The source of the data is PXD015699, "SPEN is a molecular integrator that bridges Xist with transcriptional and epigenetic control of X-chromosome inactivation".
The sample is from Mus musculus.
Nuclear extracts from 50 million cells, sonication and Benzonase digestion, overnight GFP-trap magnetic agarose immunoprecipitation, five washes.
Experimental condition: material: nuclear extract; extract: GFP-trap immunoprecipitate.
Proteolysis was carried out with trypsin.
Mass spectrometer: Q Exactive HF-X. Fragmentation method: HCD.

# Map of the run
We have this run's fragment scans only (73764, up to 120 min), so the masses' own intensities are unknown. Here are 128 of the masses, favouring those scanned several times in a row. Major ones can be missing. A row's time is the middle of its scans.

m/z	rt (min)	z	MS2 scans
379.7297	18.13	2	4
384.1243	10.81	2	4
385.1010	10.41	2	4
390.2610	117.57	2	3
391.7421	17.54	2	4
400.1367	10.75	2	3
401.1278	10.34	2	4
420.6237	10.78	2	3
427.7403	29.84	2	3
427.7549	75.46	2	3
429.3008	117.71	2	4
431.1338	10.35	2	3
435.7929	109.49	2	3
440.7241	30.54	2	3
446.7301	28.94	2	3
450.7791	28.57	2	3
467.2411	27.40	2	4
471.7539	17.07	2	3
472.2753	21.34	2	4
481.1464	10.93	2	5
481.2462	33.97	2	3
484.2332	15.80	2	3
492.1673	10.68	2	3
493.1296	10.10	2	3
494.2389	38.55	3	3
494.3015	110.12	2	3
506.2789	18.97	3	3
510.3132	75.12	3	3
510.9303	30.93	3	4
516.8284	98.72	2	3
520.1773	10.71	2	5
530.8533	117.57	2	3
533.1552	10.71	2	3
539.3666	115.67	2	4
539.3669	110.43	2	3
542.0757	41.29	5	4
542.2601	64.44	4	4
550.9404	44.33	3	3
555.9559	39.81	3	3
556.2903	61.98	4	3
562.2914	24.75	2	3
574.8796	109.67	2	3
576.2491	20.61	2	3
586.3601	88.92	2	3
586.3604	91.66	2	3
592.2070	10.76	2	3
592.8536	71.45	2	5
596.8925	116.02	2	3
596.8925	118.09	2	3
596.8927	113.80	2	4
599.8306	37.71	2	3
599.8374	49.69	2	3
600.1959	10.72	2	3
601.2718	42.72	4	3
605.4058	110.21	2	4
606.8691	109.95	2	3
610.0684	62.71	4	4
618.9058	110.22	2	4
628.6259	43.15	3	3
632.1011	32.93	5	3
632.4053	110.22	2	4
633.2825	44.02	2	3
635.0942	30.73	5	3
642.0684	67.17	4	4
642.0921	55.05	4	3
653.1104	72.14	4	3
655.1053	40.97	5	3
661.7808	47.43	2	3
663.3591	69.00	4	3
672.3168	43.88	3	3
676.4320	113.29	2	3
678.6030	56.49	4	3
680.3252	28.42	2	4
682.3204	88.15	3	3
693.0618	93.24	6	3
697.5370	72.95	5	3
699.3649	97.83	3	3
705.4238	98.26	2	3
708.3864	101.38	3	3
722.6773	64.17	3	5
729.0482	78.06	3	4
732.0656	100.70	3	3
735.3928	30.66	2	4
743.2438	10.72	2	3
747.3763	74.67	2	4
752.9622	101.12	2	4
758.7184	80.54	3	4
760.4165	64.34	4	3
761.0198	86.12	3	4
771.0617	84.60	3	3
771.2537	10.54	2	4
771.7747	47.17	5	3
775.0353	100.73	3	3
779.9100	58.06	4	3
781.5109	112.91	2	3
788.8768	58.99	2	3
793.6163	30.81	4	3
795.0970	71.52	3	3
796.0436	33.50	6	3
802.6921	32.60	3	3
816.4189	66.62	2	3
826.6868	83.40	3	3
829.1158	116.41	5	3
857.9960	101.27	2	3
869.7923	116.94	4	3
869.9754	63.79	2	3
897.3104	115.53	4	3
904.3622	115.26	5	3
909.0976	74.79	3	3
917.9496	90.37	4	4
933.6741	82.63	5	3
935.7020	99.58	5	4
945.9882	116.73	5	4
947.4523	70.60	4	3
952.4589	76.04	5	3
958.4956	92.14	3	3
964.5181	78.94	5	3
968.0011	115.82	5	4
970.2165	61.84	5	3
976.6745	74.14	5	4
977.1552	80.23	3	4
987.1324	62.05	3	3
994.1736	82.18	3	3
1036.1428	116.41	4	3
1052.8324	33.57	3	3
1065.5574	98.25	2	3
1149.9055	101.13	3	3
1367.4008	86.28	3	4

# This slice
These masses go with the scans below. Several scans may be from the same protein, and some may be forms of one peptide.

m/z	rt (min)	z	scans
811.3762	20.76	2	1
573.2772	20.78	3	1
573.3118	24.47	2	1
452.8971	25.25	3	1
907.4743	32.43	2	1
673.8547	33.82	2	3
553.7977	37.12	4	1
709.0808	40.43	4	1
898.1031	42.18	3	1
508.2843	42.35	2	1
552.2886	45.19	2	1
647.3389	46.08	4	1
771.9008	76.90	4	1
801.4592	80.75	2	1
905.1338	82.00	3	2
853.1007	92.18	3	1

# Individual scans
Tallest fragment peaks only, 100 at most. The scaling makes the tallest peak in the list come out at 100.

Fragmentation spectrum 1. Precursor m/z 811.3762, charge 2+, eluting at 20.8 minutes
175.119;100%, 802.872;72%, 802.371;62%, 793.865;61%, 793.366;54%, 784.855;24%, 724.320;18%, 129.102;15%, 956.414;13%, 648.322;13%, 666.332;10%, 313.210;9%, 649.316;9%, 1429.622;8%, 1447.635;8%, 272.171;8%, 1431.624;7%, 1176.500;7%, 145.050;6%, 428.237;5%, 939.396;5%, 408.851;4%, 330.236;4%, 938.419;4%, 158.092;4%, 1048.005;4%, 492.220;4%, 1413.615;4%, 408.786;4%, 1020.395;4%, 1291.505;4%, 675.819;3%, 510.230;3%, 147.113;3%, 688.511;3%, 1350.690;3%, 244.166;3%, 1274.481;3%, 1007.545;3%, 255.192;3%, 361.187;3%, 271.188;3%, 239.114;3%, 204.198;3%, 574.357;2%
Sequence: none found

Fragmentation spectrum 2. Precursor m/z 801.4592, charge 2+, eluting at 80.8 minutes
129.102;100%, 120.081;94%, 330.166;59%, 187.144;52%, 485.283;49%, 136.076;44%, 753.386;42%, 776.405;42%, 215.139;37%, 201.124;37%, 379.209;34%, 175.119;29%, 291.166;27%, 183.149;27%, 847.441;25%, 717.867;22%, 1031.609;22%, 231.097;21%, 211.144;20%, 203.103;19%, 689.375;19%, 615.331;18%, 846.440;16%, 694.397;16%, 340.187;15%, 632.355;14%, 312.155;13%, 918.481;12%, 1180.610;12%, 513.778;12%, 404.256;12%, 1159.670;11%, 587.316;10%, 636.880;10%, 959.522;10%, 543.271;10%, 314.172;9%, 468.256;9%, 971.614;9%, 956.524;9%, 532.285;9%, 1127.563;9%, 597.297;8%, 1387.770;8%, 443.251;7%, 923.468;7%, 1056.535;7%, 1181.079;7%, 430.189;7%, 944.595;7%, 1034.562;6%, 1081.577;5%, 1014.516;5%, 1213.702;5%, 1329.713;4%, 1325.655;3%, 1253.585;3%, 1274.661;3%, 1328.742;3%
Sequence: TLDLQSALKEVIGSK - secure, 99%
Protein: Zinc finger protein 106 (Znf106, O88466)
Explained peaks: [(129.102, "y(1)-H2O"), (187.144, "a(2)"), (215.139, "b(2)"), (291.166, "y(3)"), (312.155, "b(3)-H2O"), (330.166, "b(3)"), (404.256, "y(4)"), (443.251, "b(4)"), (615.331, "y(6)-NH3"), (632.355, "y(6)"), (636.880, "y(12) 2+"), (694.397, "y(13) 2+"), (1031.609, "y(10)"), (1159.670, "y(11)"), (1387.770, "y(13)")]

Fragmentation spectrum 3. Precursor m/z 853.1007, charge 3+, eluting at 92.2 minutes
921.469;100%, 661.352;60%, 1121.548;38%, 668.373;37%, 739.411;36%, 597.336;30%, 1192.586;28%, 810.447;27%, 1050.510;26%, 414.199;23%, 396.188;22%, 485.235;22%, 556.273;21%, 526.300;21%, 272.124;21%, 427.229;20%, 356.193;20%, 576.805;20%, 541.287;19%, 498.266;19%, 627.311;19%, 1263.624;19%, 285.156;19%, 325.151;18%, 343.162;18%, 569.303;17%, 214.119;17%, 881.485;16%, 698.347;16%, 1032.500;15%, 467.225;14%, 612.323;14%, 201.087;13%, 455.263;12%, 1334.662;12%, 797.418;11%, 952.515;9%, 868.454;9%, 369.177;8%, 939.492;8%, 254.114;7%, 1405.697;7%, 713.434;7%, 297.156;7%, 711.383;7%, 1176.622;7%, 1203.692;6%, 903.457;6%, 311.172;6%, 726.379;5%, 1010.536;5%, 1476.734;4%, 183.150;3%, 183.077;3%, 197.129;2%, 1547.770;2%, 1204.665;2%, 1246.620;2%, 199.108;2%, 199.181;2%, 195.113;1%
Sequence: EAAAAAAAAVAAAAAAAAAAEPYPASGTTK - secure, 99%
Protein: RNA demethylase ALKBH5 (Alkbh5, Q3TSG4)
Explained peaks: [(183.077, "b(2)-H2O"), (201.087, "b(2)"), (214.119, "int AAA"), (254.114, "b(3)-H2O"), (272.124, "b(3)"), (285.156, "int AAAA"), (325.151, "b(4)-H2O"), (343.162, "b(4)"), (369.177, "int AAEP"), (396.188, "b(5)-H2O"), (414.199, "b(5)"), (467.225, "b(6)-H2O"), (485.235, "b(6)"), (556.273, "b(7)"), (627.311, "b(8)"), (661.352, "y(7)"), (698.347, "b(9)"), (797.418, "b(10)"), (868.454, "b(11)"), (903.457, "y(9)-H2O"), (921.469, "y(9)"), (939.492, "b(12)"), (1010.536, "b(13)"), (1032.500, "y(10)-H2O"), (1050.510, "y(10)"), (1121.548, "y(11)"), (1192.586, "y(12)"), (1263.624, "y(13)"), (1334.662, "y(14)"), (1405.697, "y(15)"), (1476.734, "y(16)"), (1547.770, "y(17)")]

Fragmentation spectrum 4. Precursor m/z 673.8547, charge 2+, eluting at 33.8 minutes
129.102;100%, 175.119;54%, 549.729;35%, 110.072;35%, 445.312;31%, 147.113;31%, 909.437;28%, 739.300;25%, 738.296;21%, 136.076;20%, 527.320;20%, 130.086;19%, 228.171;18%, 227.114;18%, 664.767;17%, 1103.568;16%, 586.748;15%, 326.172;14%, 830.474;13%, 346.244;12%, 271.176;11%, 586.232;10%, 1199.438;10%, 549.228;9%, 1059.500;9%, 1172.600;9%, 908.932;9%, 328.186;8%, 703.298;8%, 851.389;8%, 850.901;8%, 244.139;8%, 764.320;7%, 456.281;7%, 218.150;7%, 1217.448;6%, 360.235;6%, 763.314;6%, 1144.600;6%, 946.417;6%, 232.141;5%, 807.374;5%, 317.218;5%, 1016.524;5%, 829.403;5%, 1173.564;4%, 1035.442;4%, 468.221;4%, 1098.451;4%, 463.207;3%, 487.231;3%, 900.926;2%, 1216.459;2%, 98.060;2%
Sequence: SRSGEGEVSGLLR - secure, 99%
Protein: Transcription intermediary factor 1-beta (Trim28, Q62318)
Explained peaks: [(175.119, "y(1)"), (227.114, "b(2)-NH3"), (244.139, "b(2)"), (271.176, "y(2)-NH3"), (527.320, "y(5)-H2O"), (703.298, "b(7)"), (830.474, "y(8)"), (946.417, "b(10)"), (1016.524, "y(10)"), (1059.500, "b(11)"), (1103.568, "y(11)"), (1172.600, "b(12)")]

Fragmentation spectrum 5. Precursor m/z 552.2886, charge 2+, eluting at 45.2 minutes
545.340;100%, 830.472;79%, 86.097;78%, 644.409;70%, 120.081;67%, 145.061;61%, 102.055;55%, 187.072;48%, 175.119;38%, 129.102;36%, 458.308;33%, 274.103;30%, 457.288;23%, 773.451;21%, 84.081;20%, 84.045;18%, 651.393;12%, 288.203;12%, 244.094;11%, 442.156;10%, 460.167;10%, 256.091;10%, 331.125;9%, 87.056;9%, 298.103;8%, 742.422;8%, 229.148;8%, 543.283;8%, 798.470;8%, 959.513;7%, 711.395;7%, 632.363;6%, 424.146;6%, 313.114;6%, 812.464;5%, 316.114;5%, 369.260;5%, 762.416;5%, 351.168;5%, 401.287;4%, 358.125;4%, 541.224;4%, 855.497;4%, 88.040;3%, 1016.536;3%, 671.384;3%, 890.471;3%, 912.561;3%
Relative to scan 4, the neutral mass is about 243.13 Da lighter. The peaks in common include that scan's y(1), y(8) and y(10). Moved by the same mass: scan 4's b(7) to 460.167 (b(5) here).
Sequence: SGEGEVSGLLR - secure, 99%
Protein: Transcription intermediary factor 1-beta (Trim28, Q62318)
Explained peaks: [(84.045, "imm. E-H2O"), (86.097, "imm. L/I"), (102.055, "imm. E"), (145.061, "b(2)"), (175.119, "y(1)"), (187.072, "int GE"), (244.094, "int GEG"), (256.091, "b(3)-H2O"), (274.103, "b(3)"), (288.203, "y(2)"), (298.103, "int EGE-H2O"), (313.114, "b(4)-H2O"), (316.114, "int EGE"), (331.125, "b(4)"), (401.287, "y(3)"), (442.156, "b(5)-H2O"), (458.308, "y(4)"), (460.167, "b(5)"), (541.224, "b(6)-H2O"), (543.283, "p-H2O 2+"), (545.340, "y(5)"), (644.409, "y(6)"), (773.451, "y(7)"), (812.464, "y(8)-H2O"), (830.472, "y(8)"), (959.513, "y(9)"), (1016.536, "y(10)")]

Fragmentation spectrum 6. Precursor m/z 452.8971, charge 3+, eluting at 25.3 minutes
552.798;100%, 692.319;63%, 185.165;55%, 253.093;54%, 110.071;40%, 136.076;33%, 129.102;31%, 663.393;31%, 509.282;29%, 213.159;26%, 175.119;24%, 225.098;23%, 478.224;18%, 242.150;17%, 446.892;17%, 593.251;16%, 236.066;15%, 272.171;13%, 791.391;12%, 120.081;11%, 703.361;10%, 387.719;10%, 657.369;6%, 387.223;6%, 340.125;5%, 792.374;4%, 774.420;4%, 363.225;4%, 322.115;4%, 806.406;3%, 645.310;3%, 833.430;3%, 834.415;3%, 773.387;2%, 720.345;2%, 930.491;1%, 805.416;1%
Sequence: DHSGFRGNTIPR - probable, 90%
Protein: La-related protein 4 (Larp4, Q8BWW4)
Explained peaks: [(110.071, "imm. H"), (120.081, "imm. F"), (175.119, "y(1)"), (225.098, "a(2)"), (253.093, "b(2)"), (272.171, "y(2)"), (322.115, "b(3)-H2O"), (340.125, "b(3)"), (446.892, "p-H2O 3+"), (509.282, "y(9) 2+"), (552.798, "y(10) 2+"), (657.369, "y(6)")]
Probable co-eluting peptide: IVVDSESR [z=2] - b(2) 213.159, y(4) 478.224, y(5) 593.251, y(6) 692.319, y(7) 791.391

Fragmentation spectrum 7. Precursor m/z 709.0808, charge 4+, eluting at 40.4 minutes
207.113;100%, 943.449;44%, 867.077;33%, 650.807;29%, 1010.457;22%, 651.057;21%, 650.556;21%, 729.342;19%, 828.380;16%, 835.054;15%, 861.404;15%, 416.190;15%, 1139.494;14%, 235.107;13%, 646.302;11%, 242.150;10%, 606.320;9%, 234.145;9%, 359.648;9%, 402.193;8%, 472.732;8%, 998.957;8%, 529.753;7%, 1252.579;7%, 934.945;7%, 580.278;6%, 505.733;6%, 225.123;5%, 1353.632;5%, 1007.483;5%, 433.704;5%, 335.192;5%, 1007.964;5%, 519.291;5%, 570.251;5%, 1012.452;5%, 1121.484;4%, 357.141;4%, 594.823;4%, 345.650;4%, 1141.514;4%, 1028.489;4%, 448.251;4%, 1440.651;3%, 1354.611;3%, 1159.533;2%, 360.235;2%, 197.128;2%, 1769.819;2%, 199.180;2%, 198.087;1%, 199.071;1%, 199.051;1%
Sequence: SFPSGDHSHLLNTSTLEGSHGSSYTSK - probable, 90%
Protein: Zinc finger protein 106 (Znf106, O88466)
Explained peaks: [(207.113, "a(2)"), (234.145, "y(2)"), (235.107, "b(2)"), (335.192, "y(3)"), (357.141, "int PSGD"), (433.704, "y(8) 2+"), (505.733, "y(10) 2+"), (570.251, "y(11) 2+"), (650.556, "y(25) 4+"), (650.807, "y(25) 4+ iso1"), (651.057, "y(25) 4+ iso2"), (729.342, "y(7)"), (828.380, "y(16) 2+"), (867.077, "y(25) 3+"), (1010.457, "y(10)"), (1121.484, "y(11)-H2O"), (1139.494, "y(11)"), (1159.533, "b(23)-H2O 2+"), (1252.579, "y(12)"), (1353.632, "y(13)"), (1440.651, "y(14)")]

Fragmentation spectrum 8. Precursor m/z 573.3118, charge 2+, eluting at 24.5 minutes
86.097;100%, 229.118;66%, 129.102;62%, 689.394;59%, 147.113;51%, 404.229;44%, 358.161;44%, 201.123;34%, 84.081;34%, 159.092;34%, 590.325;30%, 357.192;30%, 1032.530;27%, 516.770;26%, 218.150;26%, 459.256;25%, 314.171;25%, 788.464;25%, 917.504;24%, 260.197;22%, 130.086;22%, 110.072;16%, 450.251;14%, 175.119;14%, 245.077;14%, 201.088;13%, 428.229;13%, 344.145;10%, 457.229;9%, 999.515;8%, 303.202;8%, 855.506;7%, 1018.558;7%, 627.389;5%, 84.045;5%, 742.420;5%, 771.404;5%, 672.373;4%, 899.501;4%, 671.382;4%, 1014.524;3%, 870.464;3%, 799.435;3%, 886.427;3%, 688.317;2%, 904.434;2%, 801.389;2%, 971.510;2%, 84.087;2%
Sequence: IDEVVSRAEK - secure, 99%
Protein: RNA demethylase ALKBH5 (Alkbh5, Q3TSG4)
Explained peaks: [(84.045, "imm. E-H2O"), (84.081, "imm. K-NH3"), (86.097, "imm. L/I"), (129.102, "y(1)-H2O"), (130.086, "y(1)-NH3"), (147.113, "y(1)"), (201.088, "int AE"), (201.123, "a(2)"), (229.118, "b(2)"), (245.077, "int DE"), (344.145, "int DEV"), (358.161, "b(3)"), (450.251, "y(8)-H2O 2+"), (457.229, "b(4)"), (459.256, "y(8) 2+"), (516.770, "y(9) 2+"), (590.325, "y(5)"), (671.382, "y(6)-H2O"), (672.373, "y(6)-NH3"), (689.394, "y(6)"), (788.464, "y(7)"), (799.435, "b(7)"), (870.464, "b(8)"), (899.501, "y(8)-H2O"), (917.504, "y(8)"), (971.510, "a(9)"), (999.515, "b(9)"), (1014.524, "y(9)-H2O"), (1032.530, "y(9)")]

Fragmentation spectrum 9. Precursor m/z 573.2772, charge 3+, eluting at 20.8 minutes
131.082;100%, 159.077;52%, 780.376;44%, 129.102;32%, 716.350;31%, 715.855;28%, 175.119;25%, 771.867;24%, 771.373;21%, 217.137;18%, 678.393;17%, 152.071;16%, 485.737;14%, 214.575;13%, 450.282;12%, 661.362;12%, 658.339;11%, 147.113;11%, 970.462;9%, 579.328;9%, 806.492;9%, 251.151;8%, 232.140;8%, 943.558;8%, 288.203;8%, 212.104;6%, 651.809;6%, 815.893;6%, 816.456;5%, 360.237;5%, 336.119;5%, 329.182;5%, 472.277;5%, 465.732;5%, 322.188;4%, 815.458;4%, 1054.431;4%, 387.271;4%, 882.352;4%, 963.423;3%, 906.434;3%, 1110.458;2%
Sequence: SAEDENEHKVEFRK - secure, 99%
Protein: BTB/POZ domain-containing protein KCTD3 (Kctd3, Q8BFX3)
Explained peaks: [(129.102, "y(1)-H2O"), (131.082, "a(2)"), (147.113, "y(1)"), (159.077, "b(2)"), (450.282, "y(3)"), (472.277, "y(7) 2+"), (579.328, "y(4)"), (658.339, "y(10) 2+"), (661.362, "y(5)-NH3"), (678.393, "y(5)"), (715.855, "y(11) 2+"), (771.373, "y(12)-H2O 2+"), (771.867, "y(12)-NH3 2+"), (780.376, "y(12) 2+"), (806.492, "y(6)"), (815.893, "y(13) 2+"), (943.558, "y(7)")]

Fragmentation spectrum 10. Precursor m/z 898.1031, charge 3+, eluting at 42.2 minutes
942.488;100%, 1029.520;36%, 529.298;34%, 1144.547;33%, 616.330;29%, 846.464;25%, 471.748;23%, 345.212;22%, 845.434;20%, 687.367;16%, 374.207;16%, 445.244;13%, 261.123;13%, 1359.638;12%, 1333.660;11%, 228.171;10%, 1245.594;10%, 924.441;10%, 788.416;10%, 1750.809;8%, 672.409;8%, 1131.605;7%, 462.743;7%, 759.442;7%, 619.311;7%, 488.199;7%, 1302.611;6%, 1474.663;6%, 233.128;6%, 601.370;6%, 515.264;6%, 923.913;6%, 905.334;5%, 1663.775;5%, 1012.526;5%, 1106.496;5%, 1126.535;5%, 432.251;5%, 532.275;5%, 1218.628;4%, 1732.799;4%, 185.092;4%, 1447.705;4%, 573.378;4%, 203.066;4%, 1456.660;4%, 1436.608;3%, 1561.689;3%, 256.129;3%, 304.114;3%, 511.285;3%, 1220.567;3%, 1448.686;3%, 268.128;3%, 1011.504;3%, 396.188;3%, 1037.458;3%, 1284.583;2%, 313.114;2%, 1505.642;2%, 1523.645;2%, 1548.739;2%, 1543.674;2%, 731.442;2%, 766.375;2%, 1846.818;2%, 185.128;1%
Sequence: KVPYLASSPSTSDGGTDSPGTASPSPTK - secure, 99%
Protein: BTB/POZ domain-containing protein KCTD3 (Kctd3, Q8BFX3)
Explained peaks: [(185.092, "int SP"), (185.128, "int LA"), (203.066, "int SD"), (228.171, "b(2)"), (233.128, "int PY-CO"), (256.129, "int PGT"), (261.123, "int PY"), (304.114, "int TSD"), (345.212, "y(3)"), (374.207, "int PYL"), (445.244, "int PYLA"), (462.743, "y(10)-H2O 2+"), (471.748, "y(10) 2+"), (488.199, "int PSTSD"), (511.285, "y(5)-H2O"), (515.264, "y(11) 2+"), (529.298, "y(5)"), (532.275, "int PYLAS"), (573.378, "a(5)"), (601.370, "b(5)"), (616.330, "y(6)"), (619.311, "int PYLASS"), (672.409, "b(6)"), (687.367, "y(7)"), (731.442, "a(7)"), (759.442, "b(7)"), (788.416, "y(8)"), (845.434, "y(9)"), (846.464, "b(8)"), (923.913, "y(20) 2+"), (924.441, "b(19) 2+"), (942.488, "y(10)"), (1011.504, "y(11)-H2O"), (1029.520, "y(11)"), (1037.458, "y(23)-H2O 2+"), (1126.535, "y(12)-H2O"), (1131.605, "b(11)"), (1144.547, "y(12)"), (1218.628, "b(12)"), (1245.594, "y(13)"), (1302.611, "y(14)"), (1333.660, "b(13)"), (1359.638, "y(15)"), (1447.705, "b(15)"), (1456.660, "y(16)-H2O"), (1474.663, "y(16)"), (1543.674, "y(17)-H2O"), (1548.739, "b(16)"), (1561.689, "y(17)"), (1663.775, "b(17)"), (1732.799, "b(18)-H2O"), (1750.809, "b(18)"), (1846.818, "y(20)")]

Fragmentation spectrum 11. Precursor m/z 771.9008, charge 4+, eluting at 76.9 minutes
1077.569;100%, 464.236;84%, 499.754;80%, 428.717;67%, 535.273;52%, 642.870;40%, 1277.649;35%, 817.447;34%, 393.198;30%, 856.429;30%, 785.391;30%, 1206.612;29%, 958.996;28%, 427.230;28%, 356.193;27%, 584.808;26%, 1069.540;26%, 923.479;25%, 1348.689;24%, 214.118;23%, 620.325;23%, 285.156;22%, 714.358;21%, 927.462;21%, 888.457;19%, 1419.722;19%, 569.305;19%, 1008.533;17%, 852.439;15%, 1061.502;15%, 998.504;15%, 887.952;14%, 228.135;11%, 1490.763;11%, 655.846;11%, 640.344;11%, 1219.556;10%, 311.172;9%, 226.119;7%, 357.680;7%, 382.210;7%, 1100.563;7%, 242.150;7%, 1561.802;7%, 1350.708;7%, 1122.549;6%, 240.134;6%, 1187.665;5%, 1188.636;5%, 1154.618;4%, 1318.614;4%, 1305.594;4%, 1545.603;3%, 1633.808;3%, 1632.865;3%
Sequence: AGSREAAAAAAAAVAAAAAAAAAAEPYPASGTTKR - secure, 99%
Protein: RNA demethylase ALKBH5 (Alkbh5, Q3TSG4)
Explained peaks: [(214.118, "int AAA"), (242.150, "int AAV"), (285.156, "int AAAA"), (357.680, "b(8) 2+"), (393.198, "b(9) 2+"), (428.717, "b(10) 2+"), (464.236, "b(11) 2+"), (499.754, "b(12) 2+"), (535.273, "b(13) 2+"), (584.808, "b(14) 2+"), (620.325, "b(15) 2+"), (655.846, "b(16) 2+"), (714.358, "b(8)"), (785.391, "b(9)"), (817.447, "y(8)"), (852.439, "y(18) 2+"), (856.429, "b(10)"), (887.952, "y(19) 2+"), (888.457, "y(19) 2+ iso1"), (923.479, "y(20) 2+"), (927.462, "b(11)"), (958.996, "y(21) 2+"), (998.504, "b(12)"), (1008.533, "y(22) 2+"), (1069.540, "b(13)"), (1077.569, "y(10)"), (1206.612, "y(11)"), (1277.649, "y(12)"), (1348.689, "y(13)"), (1419.722, "y(14)"), (1490.763, "y(15)"), (1561.802, "y(16)")]

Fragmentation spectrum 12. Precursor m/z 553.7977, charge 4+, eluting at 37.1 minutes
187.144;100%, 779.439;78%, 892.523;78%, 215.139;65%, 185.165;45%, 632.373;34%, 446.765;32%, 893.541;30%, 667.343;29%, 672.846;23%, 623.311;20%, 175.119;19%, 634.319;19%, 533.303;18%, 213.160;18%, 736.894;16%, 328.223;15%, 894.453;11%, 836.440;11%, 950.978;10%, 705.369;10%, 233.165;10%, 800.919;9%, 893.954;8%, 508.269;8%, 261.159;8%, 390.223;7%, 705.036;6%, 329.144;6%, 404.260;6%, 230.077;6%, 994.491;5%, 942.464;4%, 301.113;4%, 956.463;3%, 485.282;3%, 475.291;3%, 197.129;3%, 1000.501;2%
Sequence: VLVNDAQKVTEGQQERLER - secure, 99%
Protein: Transcription intermediary factor 1-beta (Trim28, Q62318)
Explained peaks: [(175.119, "y(1)"), (185.165, "a(2)"), (213.160, "b(2)"), (301.113, "int NDA"), (329.144, "int VND"), (508.269, "y(8) 2+"), (623.311, "y(10) 2+"), (634.319, "y(16) 3+"), (667.343, "y(17) 3+"), (672.846, "y(11) 2+"), (705.036, "y(18) 3+"), (705.369, "y(18) 3+ iso1"), (736.894, "y(12) 2+"), (800.919, "y(13) 2+"), (836.440, "y(14) 2+"), (893.954, "y(15) 2+"), (894.453, "y(15) 2+ iso1"), (942.464, "y(16)-NH3 2+"), (950.978, "y(16) 2+"), (1000.501, "y(17) 2+")]
Probable co-eluting peptide: TIIFVETKR [z=2] - b(2) 215.139, b(3) 328.223, y(3) 404.260, b(4) 475.291, y(4) 533.303, y(5) 632.373, y(6) 779.439, y(7) 892.523

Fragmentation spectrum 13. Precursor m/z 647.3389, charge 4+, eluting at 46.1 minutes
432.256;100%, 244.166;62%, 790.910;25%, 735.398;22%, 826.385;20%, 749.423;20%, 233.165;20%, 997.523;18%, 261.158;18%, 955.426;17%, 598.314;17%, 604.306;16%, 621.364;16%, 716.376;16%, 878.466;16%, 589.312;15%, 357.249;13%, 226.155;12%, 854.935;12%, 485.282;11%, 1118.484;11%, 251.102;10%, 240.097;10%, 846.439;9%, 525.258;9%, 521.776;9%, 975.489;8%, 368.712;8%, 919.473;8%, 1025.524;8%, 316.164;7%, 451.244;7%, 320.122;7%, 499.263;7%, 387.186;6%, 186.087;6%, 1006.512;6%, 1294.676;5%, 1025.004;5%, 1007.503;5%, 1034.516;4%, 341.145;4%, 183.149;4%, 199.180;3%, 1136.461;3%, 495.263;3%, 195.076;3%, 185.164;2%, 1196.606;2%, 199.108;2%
Sequence: IFLSERHNPTVTGQQEQTYLPK - probable, 90%
Protein: La-related protein 4 (Larp4, Q8BWW4)
Explained peaks: [(186.087, "int GQ"), (199.108, "int PT"), (226.155, "y(2)-H2O"), (233.165, "a(2)"), (244.166, "y(2)"), (261.158, "b(2)"), (357.249, "y(3)"), (499.263, "b(8) 2+"), (589.312, "b(10)-H2O 2+"), (598.314, "b(10) 2+"), (621.364, "y(5)"), (749.423, "y(6)"), (790.910, "b(14) 2+"), (846.439, "b(15)-NH3 2+"), (854.935, "b(15) 2+"), (878.466, "y(7)"), (919.473, "b(16) 2+"), (997.523, "b(8)"), (1006.512, "y(8)"), (1025.004, "b(18)-H2O 2+"), (1294.676, "b(11)")]

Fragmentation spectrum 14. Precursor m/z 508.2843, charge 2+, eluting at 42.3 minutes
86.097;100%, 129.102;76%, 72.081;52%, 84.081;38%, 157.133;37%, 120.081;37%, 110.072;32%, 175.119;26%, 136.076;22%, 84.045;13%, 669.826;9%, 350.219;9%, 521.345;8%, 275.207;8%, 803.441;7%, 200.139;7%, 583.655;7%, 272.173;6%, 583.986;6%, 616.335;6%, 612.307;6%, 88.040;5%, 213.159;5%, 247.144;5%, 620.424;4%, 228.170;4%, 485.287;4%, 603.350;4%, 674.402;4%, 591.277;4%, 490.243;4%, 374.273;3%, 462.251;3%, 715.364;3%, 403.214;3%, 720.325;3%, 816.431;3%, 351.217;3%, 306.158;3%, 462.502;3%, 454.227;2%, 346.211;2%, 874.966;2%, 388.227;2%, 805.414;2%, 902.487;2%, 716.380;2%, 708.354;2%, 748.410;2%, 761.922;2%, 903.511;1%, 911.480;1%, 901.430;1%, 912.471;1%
Sequence: unidentified

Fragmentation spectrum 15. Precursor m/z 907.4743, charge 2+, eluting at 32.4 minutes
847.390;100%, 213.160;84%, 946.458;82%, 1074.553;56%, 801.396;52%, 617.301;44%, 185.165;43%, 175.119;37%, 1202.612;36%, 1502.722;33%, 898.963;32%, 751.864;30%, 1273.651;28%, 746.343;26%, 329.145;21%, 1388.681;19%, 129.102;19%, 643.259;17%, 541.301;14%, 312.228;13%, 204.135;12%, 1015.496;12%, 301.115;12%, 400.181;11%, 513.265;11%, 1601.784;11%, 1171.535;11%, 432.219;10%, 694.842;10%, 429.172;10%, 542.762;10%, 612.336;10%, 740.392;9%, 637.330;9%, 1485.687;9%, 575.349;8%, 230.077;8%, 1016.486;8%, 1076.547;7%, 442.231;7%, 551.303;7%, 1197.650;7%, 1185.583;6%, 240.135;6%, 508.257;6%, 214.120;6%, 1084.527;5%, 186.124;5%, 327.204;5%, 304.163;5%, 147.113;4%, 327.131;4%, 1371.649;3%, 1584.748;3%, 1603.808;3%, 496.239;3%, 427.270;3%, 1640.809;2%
Relative to scan 12, this peptide measures about 398.23 Da lighter. Recurring here: scan 12's b(2) and y(1). Moved by the same mass, divided by the ion's charge: that scan's y(14) 2+ to 637.330 (y(11) 2+ here), y(15) 2+ to 694.842 (y(12) 2+ here), y(16) 2+ to 751.864 (y(13) 2+ here), y(17) 2+ to 801.396 (y(14) 2+ here).
Sequence: VLVNDAQKVTEGQQER - secure, 99%
Protein: Transcription intermediary factor 1-beta (Trim28, Q62318)
Explained peaks: [(175.119, "y(1)"), (185.165, "a(2)"), (186.124, "int VN-CO"), (213.160, "b(2)"), (214.120, "int VN"), (230.077, "int ND"), (301.115, "int NDA"), (304.163, "y(2)"), (312.228, "b(3)"), (327.204, "int LVN"), (329.145, "int VND"), (400.181, "int VNDA"), (427.270, "int AQKV"), (429.172, "int NDAQ"), (432.219, "y(3)"), (442.231, "int LVND"), (541.301, "b(5)"), (612.336, "b(6)"), (617.301, "y(5)"), (637.330, "y(11) 2+"), (694.842, "y(12) 2+"), (740.392, "b(7)"), (746.343, "y(6)"), (751.864, "y(13) 2+"), (801.396, "y(14) 2+"), (847.390, "y(7)"), (898.963, "p-NH3 2+"), (946.458, "y(8)"), (1074.553, "y(9)"), (1185.583, "y(10)-NH3"), (1197.650, "b(11)"), (1202.612, "y(10)"), (1273.651, "y(11)"), (1371.649, "y(12)-NH3"), (1388.681, "y(12)"), (1485.687, "y(13)-NH3"), (1502.722, "y(13)"), (1584.748, "y(14)-NH3"), (1601.784, "y(14)")]

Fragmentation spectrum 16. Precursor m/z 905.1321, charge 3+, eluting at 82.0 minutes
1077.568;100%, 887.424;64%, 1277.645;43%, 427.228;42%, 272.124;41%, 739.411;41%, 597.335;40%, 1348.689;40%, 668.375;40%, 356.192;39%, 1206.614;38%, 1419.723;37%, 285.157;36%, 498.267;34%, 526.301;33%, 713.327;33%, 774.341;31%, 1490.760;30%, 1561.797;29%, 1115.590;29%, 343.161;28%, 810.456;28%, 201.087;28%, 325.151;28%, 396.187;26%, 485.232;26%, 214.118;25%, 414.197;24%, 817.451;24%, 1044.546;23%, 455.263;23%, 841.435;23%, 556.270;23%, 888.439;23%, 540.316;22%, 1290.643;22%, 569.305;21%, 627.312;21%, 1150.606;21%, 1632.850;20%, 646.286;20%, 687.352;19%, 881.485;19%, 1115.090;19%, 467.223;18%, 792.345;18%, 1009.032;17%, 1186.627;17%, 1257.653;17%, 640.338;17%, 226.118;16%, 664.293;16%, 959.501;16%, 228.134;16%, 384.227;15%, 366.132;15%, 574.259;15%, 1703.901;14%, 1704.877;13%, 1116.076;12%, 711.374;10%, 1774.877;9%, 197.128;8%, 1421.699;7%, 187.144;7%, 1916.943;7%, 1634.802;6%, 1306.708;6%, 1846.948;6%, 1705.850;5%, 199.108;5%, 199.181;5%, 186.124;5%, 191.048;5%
Relative to scan 3, this peptide measures about 156.09 Da heavier. Recurring here: scan 3's b(2), b(3), b(4), b(5), b(6), b(7) and b(8). Moved by the same mass: that scan's y(7) to 817.451 (y(8) here), y(9) to 1077.568 (y(10) here), y(10) to 1206.614 (y(11) here), y(11) to 1277.645 (y(12) here), y(12) to 1348.689 (y(13) here).
Sequence: EAAAAAAAAVAAAAAAAAAAEPYPASGTTKR - secure, 99%
Protein: RNA demethylase ALKBH5 (Alkbh5, Q3TSG4)
Explained peaks: [(201.087, "b(2)"), (214.118, "int AAA"), (272.124, "b(3)"), (285.157, "int AAAA"), (325.151, "b(4)-H2O"), (343.161, "b(4)"), (396.187, "b(5)-H2O"), (414.197, "b(5)"), (467.223, "b(6)-H2O"), (485.232, "b(6)"), (556.270, "b(7)"), (627.312, "b(8)"), (817.451, "y(8)"), (1077.568, "y(10)"), (1115.090, "y(25) 2+"), (1115.590, "y(25) 2+ iso1"), (1150.606, "y(26) 2+"), (1206.614, "y(11)"), (1277.645, "y(12)"), (1348.689, "y(13)"), (1419.723, "y(14)"), (1490.760, "y(15)"), (1561.797, "y(16)"), (1632.850, "y(17)")]

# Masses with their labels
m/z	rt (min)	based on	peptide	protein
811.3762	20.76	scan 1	unassigned	-
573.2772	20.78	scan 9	SAEDENEHKVEFRK	Kctd3
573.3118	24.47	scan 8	IDEVVSRAEK	Alkbh5
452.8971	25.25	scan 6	DHSGFRGNTIPR	Larp4
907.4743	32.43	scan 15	VLVNDAQKVTEGQQER	Trim28
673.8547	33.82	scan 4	SRSGEGEVSGLLR	Trim28
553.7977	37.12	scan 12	VLVNDAQKVTEGQQERLER	Trim28
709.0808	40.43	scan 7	SFPSGDHSHLLNTSTLEGSHGSSYTSK	Znf106
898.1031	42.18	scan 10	KVPYLASSPSTSDGGTDSPGTASPSPTK	Kctd3
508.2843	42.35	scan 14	unassigned	-
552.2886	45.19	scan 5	SGEGEVSGLLR	Trim28
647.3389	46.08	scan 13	IFLSERHNPTVTGQQEQTYLPK	Larp4
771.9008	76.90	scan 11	AGSREAAAAAAAAVAAAAAAAAAAEPYPASGTTKR	Alkbh5
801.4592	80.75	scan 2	TLDLQSALKEVIGSK	Znf106
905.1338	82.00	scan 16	EAAAAAAAAVAAAAAAAAAAEPYPASGTTKR	Alkbh5
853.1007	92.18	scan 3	EAAAAAAAAVAAAAAAAAAAEPYPASGTTK	Alkbh5

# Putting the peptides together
- Scans 2 and 7: 2 peptides of Zinc finger protein 106 (Znf106, O88466). These scans cover residues 376-390 and 498-524 of its 1888 residues.
- Scans 3, 8, 11 and 16: 4 peptides of RNA demethylase ALKBH5 (Alkbh5, Q3TSG4). These scans cover residues 25-59 and 108-117 of its 395 residues.
- Scans 4, 5, 12 and 15: 4 peptides of Transcription intermediary factor 1-beta (Trim28, Q62318). These scans cover residues 313-331 and 471-483 of its 834 residues.
- Scans 6 and 13: 2 peptides of La-related protein 4 (Larp4, Q8BWW4). These scans cover residues 402-423 and 670-681 of its 719 residues.
- Scans 9 and 10: 2 peptides of BTB/POZ domain-containing protein KCTD3 (Kctd3, Q8BFX3). These scans cover residues 743-756 and 769-796 of its 815 residues.